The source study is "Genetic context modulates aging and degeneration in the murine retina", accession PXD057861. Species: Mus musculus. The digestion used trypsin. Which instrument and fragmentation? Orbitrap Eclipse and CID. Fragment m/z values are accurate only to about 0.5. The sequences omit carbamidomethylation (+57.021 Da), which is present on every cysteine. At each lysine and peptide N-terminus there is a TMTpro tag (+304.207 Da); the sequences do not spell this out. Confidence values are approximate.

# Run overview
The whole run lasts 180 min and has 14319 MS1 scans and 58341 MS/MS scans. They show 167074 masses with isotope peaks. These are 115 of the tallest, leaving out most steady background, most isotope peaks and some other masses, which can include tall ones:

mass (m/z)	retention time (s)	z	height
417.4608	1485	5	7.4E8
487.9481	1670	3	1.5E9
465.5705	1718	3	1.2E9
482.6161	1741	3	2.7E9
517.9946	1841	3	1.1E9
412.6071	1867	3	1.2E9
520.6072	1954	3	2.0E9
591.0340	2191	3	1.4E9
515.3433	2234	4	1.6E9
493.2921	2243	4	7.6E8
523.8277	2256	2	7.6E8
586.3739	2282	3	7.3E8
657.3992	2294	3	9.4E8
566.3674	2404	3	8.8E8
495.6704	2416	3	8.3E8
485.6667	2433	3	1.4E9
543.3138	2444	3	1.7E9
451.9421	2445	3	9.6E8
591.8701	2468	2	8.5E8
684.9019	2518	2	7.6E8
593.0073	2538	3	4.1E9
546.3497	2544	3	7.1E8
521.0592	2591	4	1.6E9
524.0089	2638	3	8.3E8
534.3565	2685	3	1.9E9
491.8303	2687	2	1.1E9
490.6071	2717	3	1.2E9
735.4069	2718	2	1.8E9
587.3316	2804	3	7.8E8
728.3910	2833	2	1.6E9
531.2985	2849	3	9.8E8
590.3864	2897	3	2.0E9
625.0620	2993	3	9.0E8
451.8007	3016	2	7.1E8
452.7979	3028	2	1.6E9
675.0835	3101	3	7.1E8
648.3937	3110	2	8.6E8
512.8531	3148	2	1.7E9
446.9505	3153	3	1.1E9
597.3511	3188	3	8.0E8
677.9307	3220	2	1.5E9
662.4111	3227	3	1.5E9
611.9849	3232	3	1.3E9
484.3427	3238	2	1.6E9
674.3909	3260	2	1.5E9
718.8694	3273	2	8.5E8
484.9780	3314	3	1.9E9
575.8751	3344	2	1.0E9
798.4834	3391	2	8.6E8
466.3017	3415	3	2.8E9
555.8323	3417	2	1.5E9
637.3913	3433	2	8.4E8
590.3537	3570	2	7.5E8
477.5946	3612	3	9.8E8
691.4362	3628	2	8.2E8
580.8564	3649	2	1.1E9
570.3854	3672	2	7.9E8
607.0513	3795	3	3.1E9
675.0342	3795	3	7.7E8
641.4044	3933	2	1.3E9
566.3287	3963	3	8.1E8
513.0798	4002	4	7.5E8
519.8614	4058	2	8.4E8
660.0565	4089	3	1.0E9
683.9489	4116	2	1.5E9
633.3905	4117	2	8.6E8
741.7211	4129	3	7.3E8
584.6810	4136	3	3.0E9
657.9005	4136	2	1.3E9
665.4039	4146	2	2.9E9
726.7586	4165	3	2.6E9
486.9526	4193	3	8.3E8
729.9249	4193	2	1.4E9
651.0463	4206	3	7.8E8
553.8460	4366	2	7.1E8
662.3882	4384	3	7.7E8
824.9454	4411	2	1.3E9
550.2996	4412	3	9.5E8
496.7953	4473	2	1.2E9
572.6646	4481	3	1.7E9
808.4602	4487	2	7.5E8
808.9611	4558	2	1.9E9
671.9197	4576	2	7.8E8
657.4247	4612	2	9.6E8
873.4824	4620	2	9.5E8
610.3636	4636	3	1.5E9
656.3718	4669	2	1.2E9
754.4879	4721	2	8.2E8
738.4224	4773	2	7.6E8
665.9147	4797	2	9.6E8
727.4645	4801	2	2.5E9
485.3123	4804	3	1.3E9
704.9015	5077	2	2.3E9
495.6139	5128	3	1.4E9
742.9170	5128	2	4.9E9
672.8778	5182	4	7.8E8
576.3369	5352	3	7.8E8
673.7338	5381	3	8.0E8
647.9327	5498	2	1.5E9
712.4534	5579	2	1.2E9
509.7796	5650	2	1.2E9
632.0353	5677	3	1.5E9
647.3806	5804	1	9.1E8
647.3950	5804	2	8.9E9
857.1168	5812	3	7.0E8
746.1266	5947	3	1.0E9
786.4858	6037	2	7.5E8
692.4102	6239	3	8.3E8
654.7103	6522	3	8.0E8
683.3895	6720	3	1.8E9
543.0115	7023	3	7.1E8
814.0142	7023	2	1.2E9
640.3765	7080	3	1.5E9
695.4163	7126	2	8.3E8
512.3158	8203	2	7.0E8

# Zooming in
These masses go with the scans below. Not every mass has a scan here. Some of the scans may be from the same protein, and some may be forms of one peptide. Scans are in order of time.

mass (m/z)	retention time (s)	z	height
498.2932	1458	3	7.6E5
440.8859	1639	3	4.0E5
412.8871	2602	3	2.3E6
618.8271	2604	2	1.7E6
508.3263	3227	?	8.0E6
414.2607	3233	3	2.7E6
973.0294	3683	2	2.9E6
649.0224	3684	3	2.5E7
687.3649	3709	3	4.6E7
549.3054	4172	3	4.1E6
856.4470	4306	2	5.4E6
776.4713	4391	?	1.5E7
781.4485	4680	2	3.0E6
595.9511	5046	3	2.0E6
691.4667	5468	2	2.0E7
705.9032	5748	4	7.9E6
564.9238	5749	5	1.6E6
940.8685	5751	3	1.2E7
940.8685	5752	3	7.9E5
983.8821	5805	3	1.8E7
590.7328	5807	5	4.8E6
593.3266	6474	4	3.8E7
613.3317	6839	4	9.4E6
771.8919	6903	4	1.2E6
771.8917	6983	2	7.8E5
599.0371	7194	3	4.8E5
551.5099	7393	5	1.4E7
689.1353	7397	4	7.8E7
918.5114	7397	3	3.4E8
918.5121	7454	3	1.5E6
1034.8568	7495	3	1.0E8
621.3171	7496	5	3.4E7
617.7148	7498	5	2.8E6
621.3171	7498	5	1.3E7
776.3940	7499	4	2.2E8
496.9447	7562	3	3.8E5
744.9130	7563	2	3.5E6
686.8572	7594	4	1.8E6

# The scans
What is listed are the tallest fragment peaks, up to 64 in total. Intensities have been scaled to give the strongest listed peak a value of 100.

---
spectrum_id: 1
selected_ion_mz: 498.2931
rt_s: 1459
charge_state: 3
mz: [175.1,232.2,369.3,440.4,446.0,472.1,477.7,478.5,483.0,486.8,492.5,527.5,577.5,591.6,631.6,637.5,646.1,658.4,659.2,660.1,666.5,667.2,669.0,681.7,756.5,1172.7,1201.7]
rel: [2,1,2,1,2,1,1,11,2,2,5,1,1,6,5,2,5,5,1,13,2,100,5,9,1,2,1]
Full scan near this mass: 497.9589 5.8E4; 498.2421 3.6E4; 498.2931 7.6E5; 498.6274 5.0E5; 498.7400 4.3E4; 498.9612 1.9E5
Annotated peaks:
* 660.1 = b6^2+
* 591.6 = b5^2+
* 492.5 = prec-18^3+
* 175.1 = y1
* 756.5 = y6
Peptide: KANMQHR (favoured, 70%); else something unlisted (outside chance, 30%)
Source protein: Heterogeneous nuclear ribonucleoprotein H (Hnrnph1, O35737) (or a close relative), if the peptide is right

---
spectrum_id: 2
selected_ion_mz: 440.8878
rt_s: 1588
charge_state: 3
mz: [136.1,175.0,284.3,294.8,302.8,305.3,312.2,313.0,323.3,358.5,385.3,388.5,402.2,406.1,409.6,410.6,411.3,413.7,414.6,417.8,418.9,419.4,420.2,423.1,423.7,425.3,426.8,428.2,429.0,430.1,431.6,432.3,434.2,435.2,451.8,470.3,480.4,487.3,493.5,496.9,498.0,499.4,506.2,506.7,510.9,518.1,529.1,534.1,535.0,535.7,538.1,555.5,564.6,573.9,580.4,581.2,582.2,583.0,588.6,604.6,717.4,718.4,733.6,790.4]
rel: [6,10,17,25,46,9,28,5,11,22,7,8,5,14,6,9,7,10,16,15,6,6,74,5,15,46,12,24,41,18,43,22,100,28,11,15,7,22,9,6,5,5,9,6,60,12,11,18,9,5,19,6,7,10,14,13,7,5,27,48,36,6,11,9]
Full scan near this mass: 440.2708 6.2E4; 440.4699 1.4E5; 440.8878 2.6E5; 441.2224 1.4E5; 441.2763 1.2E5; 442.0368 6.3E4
Annotated peaks:
* 434.2 = b1
* 302.8 = y4^2+
* 717.4 = b4
* 312.2 = y2
* 175.0 = y1
* 573.9 = b7^2+
* 790.4 = y6
* 718.4 = b4 13C
* 136.1 = imm(Y)
Peptide: EPGEYEHR (probable, 95%)
Source protein: Cell surface glycoprotein MUC18 (Mcam, Q8R2Y2)

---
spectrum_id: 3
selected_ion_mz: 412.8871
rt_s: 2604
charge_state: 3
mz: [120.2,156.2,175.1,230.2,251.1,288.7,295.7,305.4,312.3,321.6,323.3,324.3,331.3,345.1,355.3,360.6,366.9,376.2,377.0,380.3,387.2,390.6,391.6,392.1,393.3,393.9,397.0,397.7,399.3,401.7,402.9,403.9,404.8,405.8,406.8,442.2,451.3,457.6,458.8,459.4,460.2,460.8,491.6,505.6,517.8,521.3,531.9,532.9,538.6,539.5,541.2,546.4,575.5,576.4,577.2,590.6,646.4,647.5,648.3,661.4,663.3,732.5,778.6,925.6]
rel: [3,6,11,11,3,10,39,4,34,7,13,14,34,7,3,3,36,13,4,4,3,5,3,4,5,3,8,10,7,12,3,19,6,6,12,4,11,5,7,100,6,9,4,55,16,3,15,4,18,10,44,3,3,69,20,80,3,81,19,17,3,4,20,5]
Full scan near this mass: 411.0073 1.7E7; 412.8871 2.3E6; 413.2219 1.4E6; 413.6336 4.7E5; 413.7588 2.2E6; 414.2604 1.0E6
Annotated peaks:
* 459.4 = y3
* 647.5 = b4
* 590.6 = y4
* 576.4 = b3
* 295.7 = y4^2+
* 366.9 = y6^2+
* 312.3 = y2
* 331.3 = y5^2+
* 778.6 = b5
* 648.3 = b4 13C
* 661.4 = y5
* 531.9 = b7^2+
* 324.3 = b4^2+
* 376.2 = b1
* 175.1 = y1
* 230.2 = y3^2+
* 925.6 = b6
* 377.0 = b1 13C
* 732.5 = y6
* 120.2 = imm(F)
Peptide: AEAAMFHR (secure, 99%)
Source protein: a variant or close relative of Pyruvate kinase PKM (Pkm, P52480)

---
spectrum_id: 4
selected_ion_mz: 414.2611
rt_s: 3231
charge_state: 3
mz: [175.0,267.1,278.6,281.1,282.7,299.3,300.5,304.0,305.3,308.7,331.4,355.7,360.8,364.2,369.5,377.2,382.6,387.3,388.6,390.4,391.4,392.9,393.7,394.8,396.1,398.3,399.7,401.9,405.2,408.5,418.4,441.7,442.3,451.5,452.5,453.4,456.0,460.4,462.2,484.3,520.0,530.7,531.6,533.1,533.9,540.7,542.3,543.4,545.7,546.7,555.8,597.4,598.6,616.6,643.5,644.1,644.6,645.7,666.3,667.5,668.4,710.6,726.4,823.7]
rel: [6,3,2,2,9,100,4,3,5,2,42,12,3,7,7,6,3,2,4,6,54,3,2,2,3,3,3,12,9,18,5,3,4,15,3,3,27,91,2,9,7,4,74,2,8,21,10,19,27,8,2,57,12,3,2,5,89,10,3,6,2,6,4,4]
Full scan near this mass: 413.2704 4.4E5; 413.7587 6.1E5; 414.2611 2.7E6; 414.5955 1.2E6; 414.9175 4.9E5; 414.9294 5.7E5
Annotated peaks:
* 299.3 = y5^2+
* 460.4 = y4
* 644.6 = b3
* 531.6 = b2
* 597.4 = y5
* 391.4 = b4^2+
* 331.4 = y3
* 456.0 = b5^2+
* 408.5 = prec-18^3+
* 598.6 = y5 13C
* 355.7 = y6^2+
* 645.7 = b3 13C
* 484.3 = b6^2+
* 533.9 = b7^2+
* 710.6 = y6
* 390.4 = a1
* 418.4 = b1
* 823.7 = y7
* 616.6 = a3
Peptide: LLIHEGVR (secure, 99%)
Source protein: Phospholysine phosphohistidine inorganic pyrophosphate phosphatase (Lhpp, Q9D7I5)

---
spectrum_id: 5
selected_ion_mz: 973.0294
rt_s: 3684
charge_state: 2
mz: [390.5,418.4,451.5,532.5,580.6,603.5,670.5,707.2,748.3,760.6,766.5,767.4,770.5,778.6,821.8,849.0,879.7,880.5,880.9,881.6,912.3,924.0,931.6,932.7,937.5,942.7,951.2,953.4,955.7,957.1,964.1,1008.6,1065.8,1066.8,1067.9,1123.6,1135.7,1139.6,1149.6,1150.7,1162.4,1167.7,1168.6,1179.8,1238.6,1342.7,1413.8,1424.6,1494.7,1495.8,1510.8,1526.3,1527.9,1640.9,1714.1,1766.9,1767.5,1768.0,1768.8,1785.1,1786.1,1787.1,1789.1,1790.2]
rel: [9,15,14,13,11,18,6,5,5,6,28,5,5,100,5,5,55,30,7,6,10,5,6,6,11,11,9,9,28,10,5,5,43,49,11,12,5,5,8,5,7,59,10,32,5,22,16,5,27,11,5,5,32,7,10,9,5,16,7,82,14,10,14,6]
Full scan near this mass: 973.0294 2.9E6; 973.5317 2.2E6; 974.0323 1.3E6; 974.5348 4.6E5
Annotated peaks:
* 778.6 = y4
* 1167.7 = b8
* 879.7 = y5
* 1066.8 = b7
* 1065.8 = y7
* 1527.9 = y11
* 1179.8 = y8
* 766.5 = b4
* 1494.7 = b11
* 1342.7 = y9
* 603.5 = b3
* 1413.8 = y10
* 418.4 = b1
* 451.5 = y1
* 532.5 = b2
* 580.6 = y2
* 1495.8 = b11 13C
* 1067.9 = b7 13C
* 937.5 = b6
* 1168.6 = b8 13C
* 390.5 = a1
* 1149.6 = b8-18
* 760.6 = y4-18
* 1008.6 = y6
* 1510.8 = y11-17
* 964.1 = prec-18^2+
* 1139.6 = a8
* 767.4 = b4 13C
Peptide: INAYNGETPTEK (secure, 99%)
Source protein: Peroxiredoxin-6 (Prdx6, O08709)

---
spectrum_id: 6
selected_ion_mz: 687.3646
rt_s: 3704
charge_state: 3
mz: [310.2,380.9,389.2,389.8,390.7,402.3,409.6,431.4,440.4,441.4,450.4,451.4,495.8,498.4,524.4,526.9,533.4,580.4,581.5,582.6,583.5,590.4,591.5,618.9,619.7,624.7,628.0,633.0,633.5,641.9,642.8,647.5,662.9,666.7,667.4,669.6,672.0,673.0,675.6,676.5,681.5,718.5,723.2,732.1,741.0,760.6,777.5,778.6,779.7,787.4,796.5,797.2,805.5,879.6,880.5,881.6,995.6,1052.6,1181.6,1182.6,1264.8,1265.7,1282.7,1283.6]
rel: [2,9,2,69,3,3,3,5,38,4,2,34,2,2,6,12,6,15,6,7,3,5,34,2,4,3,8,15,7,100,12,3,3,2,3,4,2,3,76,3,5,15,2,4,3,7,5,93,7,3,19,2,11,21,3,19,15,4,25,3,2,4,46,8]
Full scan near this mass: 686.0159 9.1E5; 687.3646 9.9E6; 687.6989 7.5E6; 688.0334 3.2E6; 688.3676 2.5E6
Against scan 5, the neutral mass is about 115.03 Da heavier. Recurring here: scan 5's y1, y2, y4 and y5. Moved by the same mass: scan 5's b2 to 647.5 (b3 here), b3 to 718.5 (b4 here), b4 to 881.6 (b5 here), b6 to 1052.6 (b7 here), b7 to 1181.6 (b8 here).
Annotated peaks:
* 641.9 = b9^2+
* 778.6 = y4
* 389.8 = y4^2+
* 1282.7 = b9
* 440.4 = y5^2+
* 451.4 = y1
* 591.5 = b8^2+
* 1181.6 = b8
* 879.6 = y5
* 881.6 = b5
* 796.5 = b12-18^2+
* 995.6 = b6
* 718.5 = b4
* 633.0 = b9-18^2+
* 580.4 = y2
* 526.9 = b7^2+
* 805.5 = b12^2+
* 1283.6 = b9 13C
* 760.6 = y4-18
* 779.7 = y4 13C
* 581.5 = y2 13C
* 590.4 = y8^2+
* 1052.6 = b7
* 1265.7 = b9-17
* 741.0 = b11^2+
* 647.5 = b3
* 880.5 = y5 13C
* 1182.6 = b8 13C
* 672.0 = y9^2+
* 498.4 = b6^2+
Peptide: DINAYNGETPTEK (secure, 99%)
Source protein: Peroxiredoxin-6 (Prdx6, O08709)

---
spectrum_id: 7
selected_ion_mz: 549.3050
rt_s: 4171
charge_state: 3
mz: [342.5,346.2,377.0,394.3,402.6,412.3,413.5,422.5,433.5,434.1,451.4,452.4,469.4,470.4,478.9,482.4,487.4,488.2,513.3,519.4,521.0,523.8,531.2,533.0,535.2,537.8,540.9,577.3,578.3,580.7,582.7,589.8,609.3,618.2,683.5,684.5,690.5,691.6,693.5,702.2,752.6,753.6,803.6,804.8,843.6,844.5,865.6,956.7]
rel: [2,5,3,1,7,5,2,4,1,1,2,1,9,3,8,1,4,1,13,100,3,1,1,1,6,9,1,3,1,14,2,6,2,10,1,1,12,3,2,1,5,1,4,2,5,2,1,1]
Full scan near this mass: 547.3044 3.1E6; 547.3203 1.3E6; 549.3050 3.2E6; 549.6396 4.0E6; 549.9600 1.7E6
Annotated peaks:
* 580.7 = b8-18^2+
* 690.5 = b4
* 618.2 = b9^2+
* 469.4 = y5
* 478.9 = y9^2+
* 412.3 = y4
* 843.6 = y8
* 803.6 = b5
* 422.5 = y8^2+
* 691.6 = b4 13C
* 577.3 = b3
* 470.4 = y5 13C
* 451.4 = y5-18
* 844.5 = y8 13C
* 342.5 = y7^2+
* 804.8 = b5 13C
* 683.5 = y7
* 578.3 = b3 13C
Peptide: NTGIICTIGPAS[Dehydrated]R (probable, 85%); else something unlisted (outside chance, 15%)
Source protein: Pyruvate kinase PKM (Pkm, P52480)

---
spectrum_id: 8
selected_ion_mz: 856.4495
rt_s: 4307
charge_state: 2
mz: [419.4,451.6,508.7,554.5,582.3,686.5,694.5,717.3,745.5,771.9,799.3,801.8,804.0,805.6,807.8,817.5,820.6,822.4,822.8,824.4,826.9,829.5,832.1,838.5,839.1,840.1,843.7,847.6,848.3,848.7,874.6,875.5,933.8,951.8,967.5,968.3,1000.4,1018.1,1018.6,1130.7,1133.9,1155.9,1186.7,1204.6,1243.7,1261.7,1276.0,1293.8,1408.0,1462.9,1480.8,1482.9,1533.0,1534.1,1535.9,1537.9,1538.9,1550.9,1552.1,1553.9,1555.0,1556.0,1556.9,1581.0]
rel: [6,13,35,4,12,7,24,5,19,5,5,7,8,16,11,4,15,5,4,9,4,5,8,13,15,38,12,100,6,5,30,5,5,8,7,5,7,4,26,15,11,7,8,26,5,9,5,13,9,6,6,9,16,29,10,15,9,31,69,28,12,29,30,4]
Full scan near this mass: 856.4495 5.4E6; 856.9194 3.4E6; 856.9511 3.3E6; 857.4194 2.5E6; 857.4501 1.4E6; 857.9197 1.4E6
Annotated peaks: -
Peptide: unassigned

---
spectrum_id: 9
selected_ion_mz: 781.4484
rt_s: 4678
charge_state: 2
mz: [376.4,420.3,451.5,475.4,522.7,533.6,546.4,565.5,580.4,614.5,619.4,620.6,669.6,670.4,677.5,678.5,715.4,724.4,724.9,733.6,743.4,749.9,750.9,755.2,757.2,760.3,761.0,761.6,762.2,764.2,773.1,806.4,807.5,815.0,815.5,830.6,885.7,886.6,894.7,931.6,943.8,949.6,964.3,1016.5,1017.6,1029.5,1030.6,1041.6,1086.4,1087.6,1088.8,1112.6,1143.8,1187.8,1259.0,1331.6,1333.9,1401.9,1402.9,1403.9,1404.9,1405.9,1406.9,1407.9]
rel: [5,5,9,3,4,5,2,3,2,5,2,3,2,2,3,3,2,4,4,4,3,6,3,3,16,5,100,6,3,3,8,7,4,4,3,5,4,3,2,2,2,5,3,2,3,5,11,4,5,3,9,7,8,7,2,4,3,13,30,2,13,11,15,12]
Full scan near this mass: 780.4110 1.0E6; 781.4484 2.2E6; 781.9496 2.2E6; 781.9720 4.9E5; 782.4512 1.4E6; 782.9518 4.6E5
Annotated peaks:
* 451.5 = y1
* 376.4 = b1
* 885.7 = y5
* 475.4 = b2
* 677.5 = b4
* 1016.5 = y6
* 669.6 = y3
* 546.4 = b3
Peptide: AVAMESFAK (probable, 90%)
Source protein: T-complex protein 1 subunit beta (Cct2, P80314)

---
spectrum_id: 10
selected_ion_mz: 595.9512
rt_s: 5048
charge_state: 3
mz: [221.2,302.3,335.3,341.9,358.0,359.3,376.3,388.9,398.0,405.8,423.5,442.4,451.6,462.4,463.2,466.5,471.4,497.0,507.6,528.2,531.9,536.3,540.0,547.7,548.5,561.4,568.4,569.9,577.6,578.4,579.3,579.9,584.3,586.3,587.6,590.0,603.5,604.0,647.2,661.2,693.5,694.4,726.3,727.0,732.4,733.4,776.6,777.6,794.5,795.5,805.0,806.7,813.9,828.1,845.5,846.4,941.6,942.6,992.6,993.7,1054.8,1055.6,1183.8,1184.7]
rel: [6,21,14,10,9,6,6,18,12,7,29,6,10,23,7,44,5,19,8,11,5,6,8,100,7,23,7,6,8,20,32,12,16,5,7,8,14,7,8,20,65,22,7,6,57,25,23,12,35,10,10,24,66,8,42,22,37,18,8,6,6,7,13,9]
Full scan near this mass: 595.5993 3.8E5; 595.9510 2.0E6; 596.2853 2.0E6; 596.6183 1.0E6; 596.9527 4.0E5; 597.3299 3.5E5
Annotated peaks:
* 547.7 = y8^2+
* 693.5 = b4
* 732.4 = y5
* 466.5 = y3
* 845.5 = y6
* 941.6 = b6
* 794.5 = b5
* 423.5 = y6^2+
* 733.4 = y5 13C
* 806.7 = b11^2+
* 776.6 = b5-18
* 462.4 = b6-18^2+
* 694.4 = b4 13C
* 846.4 = y6 13C
* 302.3 = y4^2+
* 578.4 = b3
* 661.2 = b9^2+
* 497.0 = y7^2+
* 942.6 = b6 13C
* 335.3 = y2
* 603.5 = y4
* 1183.8 = b8
* 777.6 = b5-18 13C
* 528.2 = b7^2+
* 795.5 = b5 13C
* 1184.7 = b8 13C
* 992.6 = y7
* 590.0 = prec-18^3+
* 726.3 = b10^2+
* 376.3 = b1
* 993.7 = y7 13C
* 586.3 = y4-17
Peptide: AMADTFLEHMCR (secure, 99%)
Source protein: Pyruvate kinase PKM (Pkm, P52480)

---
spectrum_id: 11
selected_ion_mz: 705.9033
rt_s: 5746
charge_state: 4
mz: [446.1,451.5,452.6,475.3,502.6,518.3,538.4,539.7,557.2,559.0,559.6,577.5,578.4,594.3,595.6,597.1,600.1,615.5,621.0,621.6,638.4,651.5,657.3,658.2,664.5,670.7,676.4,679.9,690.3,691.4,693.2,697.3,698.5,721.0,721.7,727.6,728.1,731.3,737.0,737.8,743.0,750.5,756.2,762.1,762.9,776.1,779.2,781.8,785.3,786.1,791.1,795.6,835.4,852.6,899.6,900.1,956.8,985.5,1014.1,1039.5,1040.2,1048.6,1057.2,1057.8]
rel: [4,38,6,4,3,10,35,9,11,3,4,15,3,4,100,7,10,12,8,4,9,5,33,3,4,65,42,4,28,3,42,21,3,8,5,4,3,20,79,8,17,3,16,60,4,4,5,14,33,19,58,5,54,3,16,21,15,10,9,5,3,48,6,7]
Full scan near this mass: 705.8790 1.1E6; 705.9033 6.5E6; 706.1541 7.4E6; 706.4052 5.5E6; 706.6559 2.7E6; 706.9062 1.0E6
Annotated peaks:
* 595.6 = y3
* 670.7 = b7^2+
* 791.1 = y13^2+
* 835.4 = b10^2+
* 451.5 = y1
* 538.4 = y2
* 899.6 = b11^2+
* 956.8 = b12^2+
* 985.5 = b13^2+
* 621.0 = b6^2+
* 721.0 = b8^2+
* 737.8 = b1
* 1057.2 = b15^2+
* 452.6 = y1 13C
* 795.6 = y5
* 852.6 = y6
Peptide: KGADFLVTEVENGGSLGSK (secure, 99%)
Source protein: Pyruvate kinase PKM (Pkm, P52480)

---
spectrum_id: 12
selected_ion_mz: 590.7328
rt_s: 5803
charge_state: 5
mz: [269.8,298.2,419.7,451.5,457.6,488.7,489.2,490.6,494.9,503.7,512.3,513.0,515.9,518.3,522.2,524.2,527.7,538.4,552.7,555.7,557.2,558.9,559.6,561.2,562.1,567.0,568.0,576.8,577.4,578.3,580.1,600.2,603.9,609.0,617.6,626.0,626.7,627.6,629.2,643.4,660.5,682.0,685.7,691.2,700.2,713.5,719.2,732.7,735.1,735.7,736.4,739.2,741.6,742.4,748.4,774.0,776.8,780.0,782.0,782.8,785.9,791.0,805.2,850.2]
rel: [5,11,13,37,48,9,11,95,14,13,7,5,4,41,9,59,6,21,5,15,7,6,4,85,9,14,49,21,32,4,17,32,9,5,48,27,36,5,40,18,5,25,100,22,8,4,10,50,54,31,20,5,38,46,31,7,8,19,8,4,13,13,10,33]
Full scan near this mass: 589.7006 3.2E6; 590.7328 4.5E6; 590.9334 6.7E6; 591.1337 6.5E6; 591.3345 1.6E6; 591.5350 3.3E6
Compared with scan 11, the neutral mass is about 129.04 Da heavier. The peaks in common include scan 11's y1, y2 and y13^2+. Moved by the same mass, divided by the ion's charge: that scan's b6^2+ to 685.7 (b7^2+ here), b7^2+ to 735.1 (b8^2+ here).
Annotated peaks:
* 685.7 = b7^2+
* 735.1 = b8^2+
* 629.2 = b6^2+
* 741.6 = y12^2+
* 451.5 = y1
* 626.7 = y10^2+
* 850.2 = b10^2+
* 682.0 = y11-18^2+
* 691.2 = y11^2+
* 576.8 = y9^2+
* 538.4 = y2
* 791.0 = y13^2+
* 512.3 = y8^2+
* 269.8 = y2^2+
Peptide: EKGADFLVTEVENGGSLGSK (secure, 99%)
Source protein: Pyruvate kinase PKM (Pkm, P52480)

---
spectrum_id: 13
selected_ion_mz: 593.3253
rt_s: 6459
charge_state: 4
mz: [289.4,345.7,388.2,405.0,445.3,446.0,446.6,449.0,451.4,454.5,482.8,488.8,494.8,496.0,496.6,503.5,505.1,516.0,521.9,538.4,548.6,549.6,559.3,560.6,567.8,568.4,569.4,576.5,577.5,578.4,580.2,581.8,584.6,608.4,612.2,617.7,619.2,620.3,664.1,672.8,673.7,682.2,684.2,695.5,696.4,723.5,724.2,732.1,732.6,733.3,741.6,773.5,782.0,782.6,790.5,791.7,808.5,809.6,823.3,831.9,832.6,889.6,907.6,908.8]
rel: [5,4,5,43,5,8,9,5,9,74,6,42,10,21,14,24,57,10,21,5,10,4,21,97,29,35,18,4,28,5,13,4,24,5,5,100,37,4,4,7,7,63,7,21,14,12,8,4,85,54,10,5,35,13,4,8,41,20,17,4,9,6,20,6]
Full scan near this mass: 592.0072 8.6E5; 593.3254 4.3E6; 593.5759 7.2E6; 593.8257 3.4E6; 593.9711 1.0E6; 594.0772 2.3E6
Annotated peaks:
* 617.7 = y10^2+
* 732.6 = y12^2+
* 682.2 = y11^2+
* 808.5 = b5
* 619.2 = b9^2+
* 782.0 = y13^2+
* 567.8 = y9^2+
* 577.5 = y3
* 503.5 = y8^2+ or y2-17
* 695.5 = b4
* 907.6 = b6
* 809.6 = b5 13C
* 548.6 = b3
* 451.4 = y1
* 889.6 = b6-18
* 908.8 = b6 13C
* 578.4 = y3 13C
* 289.4 = y3^2+
* 790.5 = b5-18
* 549.6 = b3 13C
Peptide: GADFLVTEVENGGSLGS[Dehydrated]K (uncertain, 60%); else GADFLVTEVENGGS[Dehydrated]LGSK (outside chance, 15%); else something unlisted (outside chance, 25%)
The site of the modification is ambiguous.
Source protein: Pyruvate kinase PKM (Pkm, P52480), if the peptide is right

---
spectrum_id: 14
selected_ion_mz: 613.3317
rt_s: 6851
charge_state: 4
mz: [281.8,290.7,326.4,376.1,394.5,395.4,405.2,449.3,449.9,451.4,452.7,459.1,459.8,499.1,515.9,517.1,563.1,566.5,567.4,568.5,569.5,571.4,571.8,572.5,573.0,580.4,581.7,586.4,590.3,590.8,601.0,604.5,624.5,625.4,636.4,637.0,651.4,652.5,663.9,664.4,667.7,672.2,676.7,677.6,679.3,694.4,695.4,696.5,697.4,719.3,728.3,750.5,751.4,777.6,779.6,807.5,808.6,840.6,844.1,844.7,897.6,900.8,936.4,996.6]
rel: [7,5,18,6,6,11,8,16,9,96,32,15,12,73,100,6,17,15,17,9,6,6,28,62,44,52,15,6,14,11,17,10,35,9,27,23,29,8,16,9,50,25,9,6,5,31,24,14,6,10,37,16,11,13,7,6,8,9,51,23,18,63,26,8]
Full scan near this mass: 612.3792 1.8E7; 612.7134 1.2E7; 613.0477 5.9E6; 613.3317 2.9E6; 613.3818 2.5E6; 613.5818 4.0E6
Annotated peaks:
* 451.4 = y1
* 900.8 = b14^2+
* 580.4 = y2
* 844.1 = b13^2+
* 728.3 = y10^2+
* 651.4 = y3
* 636.4 = b9^2+
* 936.4 = b15^2+
* 672.2 = b10^2+
* 897.6 = b6
* 326.4 = y3^2+
* 563.1 = b8^2+
* 750.5 = b5
* 663.9 = y9^2+
* 590.3 = y8^2+
* 777.6 = y11^2+
* 996.6 = b7
* 652.5 = y3 13C
* 779.6 = b12^2+
* 679.3 = b4
* 290.7 = y2^2+
Peptide: STGEAFVQFASQEIAEK (secure, 99%)
Source protein: Heterogeneous nuclear ribonucleoprotein H (Hnrnph1, O35737) (or a close relative)

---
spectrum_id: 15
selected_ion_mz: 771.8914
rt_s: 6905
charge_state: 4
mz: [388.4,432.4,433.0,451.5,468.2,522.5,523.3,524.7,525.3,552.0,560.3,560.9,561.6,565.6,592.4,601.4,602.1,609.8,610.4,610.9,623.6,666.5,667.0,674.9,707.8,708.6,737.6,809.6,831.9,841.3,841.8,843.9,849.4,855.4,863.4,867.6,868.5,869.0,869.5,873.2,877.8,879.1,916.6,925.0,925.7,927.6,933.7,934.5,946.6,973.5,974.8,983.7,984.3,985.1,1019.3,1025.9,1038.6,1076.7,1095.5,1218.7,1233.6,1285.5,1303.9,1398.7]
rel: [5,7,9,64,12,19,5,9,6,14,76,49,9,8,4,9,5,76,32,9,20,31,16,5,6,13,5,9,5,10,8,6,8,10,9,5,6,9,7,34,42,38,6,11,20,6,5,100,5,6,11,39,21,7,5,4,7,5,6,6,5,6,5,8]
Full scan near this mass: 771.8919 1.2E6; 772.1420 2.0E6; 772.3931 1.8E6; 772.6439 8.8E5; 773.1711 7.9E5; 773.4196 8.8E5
Annotated peaks:
* 451.5 = y1
* 877.8 = y14^2+
* 983.7 = y16^2+
* 666.5 = b11^2+
* 623.6 = y3
* 522.5 = y2
* 974.8 = y16-18^2+
* 925.0 = y15-18^2+
* 809.6 = y5
* 863.4 = b6
* 1038.6 = b18^2+
* 868.5 = y14-18^2+
* 1019.3 = y17^2+
Peptide: AEGSDVANAVLDGAD[Dehydrated]CIMLSGETAK (outside chance, 15%); else AEGSDVANAVLD[Dehydrated]GADCIMLSGETAK (outside chance, 15%); else AEGSDVANAVLDGADCIMLS[Dehydrated]GETAK (outside chance, 5%); else something unlisted (favoured, 65%)
The site of the modification is ambiguous.
Source protein: Pyruvate kinase PKM (Pkm, P52480), if the peptide is right

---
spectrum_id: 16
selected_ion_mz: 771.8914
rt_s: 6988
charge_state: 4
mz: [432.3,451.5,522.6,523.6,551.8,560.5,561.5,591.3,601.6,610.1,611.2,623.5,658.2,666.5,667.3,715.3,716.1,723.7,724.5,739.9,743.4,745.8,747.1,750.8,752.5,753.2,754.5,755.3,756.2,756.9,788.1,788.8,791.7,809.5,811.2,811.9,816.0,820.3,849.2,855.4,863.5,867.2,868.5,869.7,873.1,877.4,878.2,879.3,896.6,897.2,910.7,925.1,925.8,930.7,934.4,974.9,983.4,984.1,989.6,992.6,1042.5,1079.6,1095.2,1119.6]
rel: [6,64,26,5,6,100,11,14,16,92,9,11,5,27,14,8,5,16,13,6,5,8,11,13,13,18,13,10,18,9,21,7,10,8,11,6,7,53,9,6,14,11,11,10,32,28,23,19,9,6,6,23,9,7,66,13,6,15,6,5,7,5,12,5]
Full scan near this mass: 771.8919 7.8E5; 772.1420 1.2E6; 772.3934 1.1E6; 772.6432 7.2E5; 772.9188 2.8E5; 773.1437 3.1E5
Annotated peaks:
* 560.5 = b9^2+
* 610.1 = b10^2+
* 934.4 = b7 or y15^2+
* 451.5 = y1
* 820.3 = y13^2+
* 877.4 = y14^2+
* 522.6 = y2
* 788.1 = b14^2+
* 756.2 = y11^2+
* 863.5 = b6
* 752.5 = y4
* 1095.2 = b19^2+
* 623.5 = y3
* 791.7 = y12^2+
* 896.6 = y6
* 809.5 = y5
* 1119.6 = b9
* 523.6 = y2 13C
* 992.6 = y7-17
Peptide: AEGSDVANAVLDGAD[Dehydrated]CIMLSGETAK (uncertain, 45%); else AEGSDVANAVLD[Dehydrated]GADCIMLSGETAK (outside chance, 25%); else AEGSDVANAVLDGADCIMLS[Dehydrated]GETAK (outside chance, 10%); else something unlisted (outside chance, 20%)
The site of the modification is ambiguous.
Source protein: Pyruvate kinase PKM (Pkm, P52480), if the peptide is right

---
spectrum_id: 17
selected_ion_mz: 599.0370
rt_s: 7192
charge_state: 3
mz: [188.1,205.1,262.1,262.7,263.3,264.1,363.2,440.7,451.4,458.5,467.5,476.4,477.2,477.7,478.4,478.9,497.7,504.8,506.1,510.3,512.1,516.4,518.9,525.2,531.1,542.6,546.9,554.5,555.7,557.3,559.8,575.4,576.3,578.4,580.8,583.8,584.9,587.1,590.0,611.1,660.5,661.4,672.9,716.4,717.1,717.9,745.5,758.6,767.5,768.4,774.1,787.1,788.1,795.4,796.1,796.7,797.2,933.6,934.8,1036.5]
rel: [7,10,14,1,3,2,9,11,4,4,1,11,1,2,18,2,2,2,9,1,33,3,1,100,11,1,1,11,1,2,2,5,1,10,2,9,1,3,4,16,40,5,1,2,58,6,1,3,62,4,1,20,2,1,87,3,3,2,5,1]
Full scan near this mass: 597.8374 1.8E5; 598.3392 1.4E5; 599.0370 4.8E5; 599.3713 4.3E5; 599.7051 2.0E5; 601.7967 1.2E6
Annotated peaks:
* 796.1 = b10^2+
* 767.5 = b9^2+
* 717.1 = b8^2+
* 660.5 = b7^2+
* 787.1 = b10-18^2+
* 611.1 = b6^2+
* 262.1 = y2
* 476.4 = y4
* 554.5 = b5^2+
* 205.1 = y1
* 363.2 = y3
* 575.4 = y5
* 758.6 = b9-18^2+
* 557.3 = y5-18
* 504.8 = b4^2+
* 576.3 = y5 13C
Peptide: KGDVVIVLTGW (secure, 99%)
Source protein: Pyruvate kinase PKM (Pkm, P52480)

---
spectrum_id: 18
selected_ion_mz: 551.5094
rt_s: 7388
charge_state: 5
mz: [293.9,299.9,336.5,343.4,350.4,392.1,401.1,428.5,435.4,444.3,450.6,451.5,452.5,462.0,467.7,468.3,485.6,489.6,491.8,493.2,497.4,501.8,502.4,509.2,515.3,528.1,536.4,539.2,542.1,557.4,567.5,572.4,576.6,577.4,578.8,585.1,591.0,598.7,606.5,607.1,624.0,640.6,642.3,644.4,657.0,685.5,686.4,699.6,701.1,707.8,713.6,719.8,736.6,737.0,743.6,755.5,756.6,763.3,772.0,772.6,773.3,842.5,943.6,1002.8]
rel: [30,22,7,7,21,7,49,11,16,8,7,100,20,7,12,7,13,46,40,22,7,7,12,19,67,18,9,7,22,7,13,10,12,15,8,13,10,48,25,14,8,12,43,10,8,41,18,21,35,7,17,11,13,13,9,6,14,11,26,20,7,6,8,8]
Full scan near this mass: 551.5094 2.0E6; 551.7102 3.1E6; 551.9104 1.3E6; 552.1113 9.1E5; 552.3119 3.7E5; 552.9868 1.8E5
Annotated peaks:
* 451.5 = y1
* 401.1 = b5^2+
* 598.7 = y2
* 489.6 = b2
* 642.3 = y10^2+
* 685.5 = y3
* 701.1 = b11^2+
* 772.0 = b13^2+
* 606.5 = y9^2+
* 299.9 = y2^2+
* 699.6 = b4
* 452.5 = y1 13C
* 686.4 = y3 13C
* 756.6 = y4
* 736.6 = b12^2+
* 763.3 = b13-18^2+
* 1002.8 = b7
* 343.4 = y3^2+
Peptide: LAPITSDPTEAAAVGAVEASFK (secure, 99%)
Source protein: Pyruvate kinase PKM (Pkm, P52480)

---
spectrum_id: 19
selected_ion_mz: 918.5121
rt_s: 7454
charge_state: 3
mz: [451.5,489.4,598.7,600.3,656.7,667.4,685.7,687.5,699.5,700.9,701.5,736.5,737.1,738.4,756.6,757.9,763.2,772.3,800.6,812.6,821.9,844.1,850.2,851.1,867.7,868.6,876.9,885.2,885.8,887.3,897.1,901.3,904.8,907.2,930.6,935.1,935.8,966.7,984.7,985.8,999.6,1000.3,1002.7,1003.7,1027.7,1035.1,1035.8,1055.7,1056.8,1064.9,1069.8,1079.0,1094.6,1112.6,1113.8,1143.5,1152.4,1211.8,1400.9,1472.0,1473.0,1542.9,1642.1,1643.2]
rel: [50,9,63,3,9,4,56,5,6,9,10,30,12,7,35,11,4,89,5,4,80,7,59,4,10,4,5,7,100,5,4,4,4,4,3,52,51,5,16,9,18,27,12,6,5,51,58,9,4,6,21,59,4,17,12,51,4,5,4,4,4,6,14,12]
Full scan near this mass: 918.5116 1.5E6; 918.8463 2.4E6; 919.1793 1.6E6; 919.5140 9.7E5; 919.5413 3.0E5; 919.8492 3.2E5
Same neutral mass as scan 18, in a different charge state. Recurring here: scan 18's b7, b11^2+, b12^2+, b13^2+, y1, y2, y3 and y4.
Annotated peaks:
* 885.8 = b16^2+ or y5
* 772.3 = b13^2+
* 821.9 = b14^2+
* 598.7 = y2
* 1079.0 = b20^2+
* 850.2 = b15^2+
* 685.7 = y3
* 935.1 = b17^2+
* 1035.1 = b19^2+
* 1143.5 = b21-18^2+
* 451.5 = y1
* 756.6 = y4
* 736.5 = b12^2+
* 1069.8 = b20-18^2+
* 999.6 = b18^2+
* 1112.6 = y8
* 984.7 = y6
* 1642.1 = b14
* 1113.8 = y8 13C
* 1002.7 = b7
* 1643.2 = b14 13C
* 867.7 = y5-18 or y15-18^2+
* 985.8 = y6 13C
* 1055.7 = y7
* 489.4 = b2
* 700.9 = b11^2+
* 699.5 = b4
* 1542.9 = b13
* 1003.7 = b7 13C
* 1211.8 = y9
* 966.7 = y6-18
* 800.6 = b5
* 1400.9 = b11
* 1473.0 = b12 13C
* 1152.4 = b21^2+
* 763.2 = b13-18^2+
* 1056.8 = y7 13C
* 1472.0 = b12
Peptide: LAPITSDPTEAAAVGAVEASFK (secure, 99%)
Source protein: Pyruvate kinase PKM (Pkm, P52480)

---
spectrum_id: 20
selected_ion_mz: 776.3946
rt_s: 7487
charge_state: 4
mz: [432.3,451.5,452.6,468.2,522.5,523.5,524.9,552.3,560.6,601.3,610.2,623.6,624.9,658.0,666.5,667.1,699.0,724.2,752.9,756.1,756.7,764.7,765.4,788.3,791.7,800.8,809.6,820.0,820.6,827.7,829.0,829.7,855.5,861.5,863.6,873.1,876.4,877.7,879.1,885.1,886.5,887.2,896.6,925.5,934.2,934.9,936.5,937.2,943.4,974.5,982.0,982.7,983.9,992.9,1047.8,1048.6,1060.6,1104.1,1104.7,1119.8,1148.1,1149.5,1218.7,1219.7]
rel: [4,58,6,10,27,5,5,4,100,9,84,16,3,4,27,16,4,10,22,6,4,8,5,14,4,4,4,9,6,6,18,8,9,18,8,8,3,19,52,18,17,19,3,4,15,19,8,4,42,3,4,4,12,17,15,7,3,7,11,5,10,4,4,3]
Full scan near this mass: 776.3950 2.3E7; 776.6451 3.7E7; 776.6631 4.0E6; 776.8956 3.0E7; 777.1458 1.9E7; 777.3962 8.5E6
Annotated peaks:
* 560.6 = b9^2+
* 610.2 = b10^2+
* 451.5 = y1
* 943.4 = y15^2+
* 522.5 = y2
* 752.9 = b13^2+ or y4
* 877.7 = y14-18^2+
* 829.0 = y13^2+
* 886.5 = y14^2+
* 992.9 = y16^2+
* 623.6 = y3
* 1047.8 = b18^2+
* 934.2 = y15-18^2+
* 788.3 = b14^2+
* 983.9 = y16-18^2+
* 724.2 = b12^2+
* 863.6 = b6
* 764.7 = b5
* 452.6 = y1 13C
* 1119.8 = b9
* 523.5 = y2 13C
* 800.8 = y12^2+
* 809.6 = y5
* 1218.7 = b10
* 896.6 = y6
* 1219.7 = b10 13C
Peptide: AEGSDVANAVLDGADCIMLSGETAK (secure, 99%)
Source protein: Pyruvate kinase PKM (Pkm, P52480)

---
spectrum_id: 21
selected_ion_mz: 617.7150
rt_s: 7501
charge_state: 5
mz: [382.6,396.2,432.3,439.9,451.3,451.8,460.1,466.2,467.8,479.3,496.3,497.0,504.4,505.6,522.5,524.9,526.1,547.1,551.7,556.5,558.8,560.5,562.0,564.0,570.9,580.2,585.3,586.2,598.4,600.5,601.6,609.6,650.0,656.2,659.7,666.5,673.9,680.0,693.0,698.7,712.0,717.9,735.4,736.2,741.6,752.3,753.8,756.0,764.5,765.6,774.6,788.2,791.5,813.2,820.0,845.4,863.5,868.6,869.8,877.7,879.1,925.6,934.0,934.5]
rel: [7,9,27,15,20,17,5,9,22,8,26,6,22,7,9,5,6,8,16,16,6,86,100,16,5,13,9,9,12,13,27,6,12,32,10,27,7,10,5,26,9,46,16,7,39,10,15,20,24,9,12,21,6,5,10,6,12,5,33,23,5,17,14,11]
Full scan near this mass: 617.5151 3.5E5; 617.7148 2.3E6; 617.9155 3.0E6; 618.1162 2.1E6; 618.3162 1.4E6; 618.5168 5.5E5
Compared with scan 20, this peptide measures about 18.01 Da lighter. Shared peaks include that scan's b5, b6, b9^2+, y1 and y2. Shifted by that mass, divided by the ion's charge: scan 20's y13^2+ to 820.0, y14^2+ to 877.7, y15^2+ to 934.0.
Annotated peaks:
* 562.0 = y8^2+ or b3
* 560.5 = b9^2+
* 764.5 = b5
* 877.7 = y14^2+
* 756.0 = y11^2+
* 451.3 = y1
* 439.9 = y6^2+
* 934.0 = y15^2+
* 863.5 = b6
* 934.5 = b7
* 752.3 = b13^2+
* 820.0 = y13^2+
* 522.5 = y2
* 765.6 = b5 13C
Peptide: AEGSDVANAVLDGADCIMLSGET[Dehydrated]AK (uncertain, 55%); else AEGSDVANAVLDGADCIMLSGE[Dehydrated]TAK (outside chance, 30%); else something unlisted (outside chance, 15%)
The site of the modification is ambiguous.
Source protein: Pyruvate kinase PKM (Pkm, P52480)

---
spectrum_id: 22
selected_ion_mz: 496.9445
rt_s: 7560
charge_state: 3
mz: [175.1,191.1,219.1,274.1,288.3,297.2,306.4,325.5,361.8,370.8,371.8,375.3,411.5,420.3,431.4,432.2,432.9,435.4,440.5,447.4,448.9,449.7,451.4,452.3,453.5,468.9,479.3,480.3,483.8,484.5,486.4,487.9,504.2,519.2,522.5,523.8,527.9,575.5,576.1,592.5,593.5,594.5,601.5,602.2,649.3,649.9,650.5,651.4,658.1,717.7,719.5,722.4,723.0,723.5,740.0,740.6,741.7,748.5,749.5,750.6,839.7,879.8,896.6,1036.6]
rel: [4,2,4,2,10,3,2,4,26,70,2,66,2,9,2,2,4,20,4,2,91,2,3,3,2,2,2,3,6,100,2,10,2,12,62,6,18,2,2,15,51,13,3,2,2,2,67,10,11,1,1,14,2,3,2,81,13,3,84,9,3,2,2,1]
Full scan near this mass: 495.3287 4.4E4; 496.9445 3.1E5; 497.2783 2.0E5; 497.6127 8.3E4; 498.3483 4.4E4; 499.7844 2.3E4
Annotated peaks:
* 484.5 = b6^2+
* 448.9 = b5^2+
* 749.5 = b4
* 740.6 = y6
* 370.8 = y6^2+
* 650.5 = b3
* 375.3 = b4^2+
* 522.5 = y4
* 593.5 = y5
* 361.8 = y6-18^2+
* 435.4 = y3
* 527.9 = b7^2+
* 592.5 = b8-18^2+
* 594.5 = y5 13C
* 741.7 = y6 13C
* 658.1 = b9^2+
* 288.3 = y2
* 651.4 = b3 13C
* 420.3 = y7^2+
* 750.6 = b4 13C
* 601.5 = b8^2+
* 839.7 = y7
* 297.2 = y5^2+
* 896.6 = b5
* 411.5 = y7-18^2+
Peptide: VDMVFASFIR (secure, 99%)
Source protein: Pyruvate kinase PKM (Pkm, P52480)

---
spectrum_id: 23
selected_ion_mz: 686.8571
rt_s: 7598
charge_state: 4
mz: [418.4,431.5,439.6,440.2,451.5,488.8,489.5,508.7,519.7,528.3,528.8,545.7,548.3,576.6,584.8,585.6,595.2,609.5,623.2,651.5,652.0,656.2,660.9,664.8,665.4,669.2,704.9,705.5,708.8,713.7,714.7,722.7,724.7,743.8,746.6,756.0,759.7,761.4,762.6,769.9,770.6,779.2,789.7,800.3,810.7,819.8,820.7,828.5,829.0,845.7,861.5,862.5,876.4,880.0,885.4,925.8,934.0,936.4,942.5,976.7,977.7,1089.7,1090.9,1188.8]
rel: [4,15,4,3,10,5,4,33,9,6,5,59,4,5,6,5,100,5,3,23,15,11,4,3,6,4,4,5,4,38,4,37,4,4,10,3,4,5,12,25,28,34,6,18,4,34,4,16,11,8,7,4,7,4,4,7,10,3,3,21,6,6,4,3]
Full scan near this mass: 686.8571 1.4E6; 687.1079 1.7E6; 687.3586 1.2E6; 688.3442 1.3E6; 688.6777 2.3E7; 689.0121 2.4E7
Annotated peaks:
* 595.2 = b9^2+
* 545.7 = b8^2+
* 713.7 = y10-18^2+
* 722.7 = y10^2+
* 819.8 = y12-18^2+
* 779.2 = y11^2+
* 508.7 = y2
* 651.5 = b10^2+
* 976.7 = b7
* 828.5 = y12^2+
* 431.5 = b6^2+
* 762.6 = b5
* 451.5 = y1
* 845.7 = b13^2+
* 977.7 = b7 13C
* 1089.7 = b8
* 705.5 = b4
* 576.6 = b3
* 609.5 = y3
* 1090.9 = b8 13C
* 418.4 = b1
* 1188.8 = b9
Peptide: ISAEGVDIVLDCLCGDNTGK (secure, 99%)
Source protein: Synaptic vesicle membrane protein VAT-1 homolog-like (Vat1l, Q80TB8)

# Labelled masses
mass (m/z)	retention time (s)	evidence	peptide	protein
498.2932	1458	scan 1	KANMQHR (uncertain)	Hnrnph1 (or a close relative), if the peptide is right
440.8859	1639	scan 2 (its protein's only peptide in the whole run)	EPGEYEHR	Mcam (rests on one peptide)
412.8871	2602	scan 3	AEAAMFHR	a variant or close relative of Pkm
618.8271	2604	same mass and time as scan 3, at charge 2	AEAAMFHR	a variant or close relative of Pkm
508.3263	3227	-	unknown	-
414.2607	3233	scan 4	LLIHEGVR	Lhpp
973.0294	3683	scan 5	INAYNGETPTEK	Prdx6
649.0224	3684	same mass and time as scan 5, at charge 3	INAYNGETPTEK	Prdx6
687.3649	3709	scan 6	DINAYNGETPTEK	Prdx6
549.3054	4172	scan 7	NTGIICTIGPAS[Dehydrated]R	Pkm
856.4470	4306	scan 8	unknown	-
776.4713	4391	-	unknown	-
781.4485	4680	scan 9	AVAMESFAK	Cct2
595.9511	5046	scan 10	AMADTFLEHMCR	Pkm
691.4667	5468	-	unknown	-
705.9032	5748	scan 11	KGADFLVTEVENGGSLGSK	Pkm
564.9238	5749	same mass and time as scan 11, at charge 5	KGADFLVTEVENGGSLGSK	Pkm
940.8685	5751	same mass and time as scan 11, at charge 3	KGADFLVTEVENGGSLGSK	Pkm
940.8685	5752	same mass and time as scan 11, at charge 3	KGADFLVTEVENGGSLGSK	Pkm
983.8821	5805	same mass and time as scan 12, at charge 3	EKGADFLVTEVENGGSLGSK	Pkm
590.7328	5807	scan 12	EKGADFLVTEVENGGSLGSK	Pkm
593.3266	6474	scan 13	GADFLVTEVENGGSLGS[Dehydrated]K (uncertain)	Pkm, if the peptide is right
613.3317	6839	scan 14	STGEAFVQFASQEIAEK	Hnrnph1 (or a close relative)
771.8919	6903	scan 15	AEGSDVANAVLDGAD[Dehydrated]CIMLSGETAK (only a guess)	Pkm, if the peptide is right
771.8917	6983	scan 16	AEGSDVANAVLDGAD[Dehydrated]CIMLSGETAK (only a guess)	Pkm, if the peptide is right
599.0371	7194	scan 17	KGDVVIVLTGW	Pkm
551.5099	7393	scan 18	LAPITSDPTEAAAVGAVEASFK	Pkm
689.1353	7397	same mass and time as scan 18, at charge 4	LAPITSDPTEAAAVGAVEASFK	Pkm
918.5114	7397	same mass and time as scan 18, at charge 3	LAPITSDPTEAAAVGAVEASFK	Pkm
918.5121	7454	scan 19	LAPITSDPTEAAAVGAVEASFK	Pkm
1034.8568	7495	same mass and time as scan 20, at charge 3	AEGSDVANAVLDGADCIMLSGETAK	Pkm
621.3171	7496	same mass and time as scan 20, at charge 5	AEGSDVANAVLDGADCIMLSGETAK	Pkm
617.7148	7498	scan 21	AEGSDVANAVLDGADCIMLSGET[Dehydrated]AK (site uncertain)	Pkm
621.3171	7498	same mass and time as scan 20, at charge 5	AEGSDVANAVLDGADCIMLSGETAK	Pkm
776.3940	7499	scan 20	AEGSDVANAVLDGADCIMLSGETAK	Pkm
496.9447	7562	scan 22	VDMVFASFIR	Pkm
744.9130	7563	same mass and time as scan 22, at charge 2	VDMVFASFIR	Pkm
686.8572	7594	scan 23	ISAEGVDIVLDCLCGDNTGK	Vat1l

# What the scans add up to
- Scans 3, 7, 10, 11, 12, 17, 18, 19, 20, 21 and 22: 9 peptides of Pyruvate kinase PKM (Pkm, P52480) or of its close relatives. Scans 13, 15 and 16 may belong here too.
- Scans 5 and 6: 2 peptides of Peroxiredoxin-6 (Prdx6, O08709). These scans cover residues 85-97 of its 224 residues.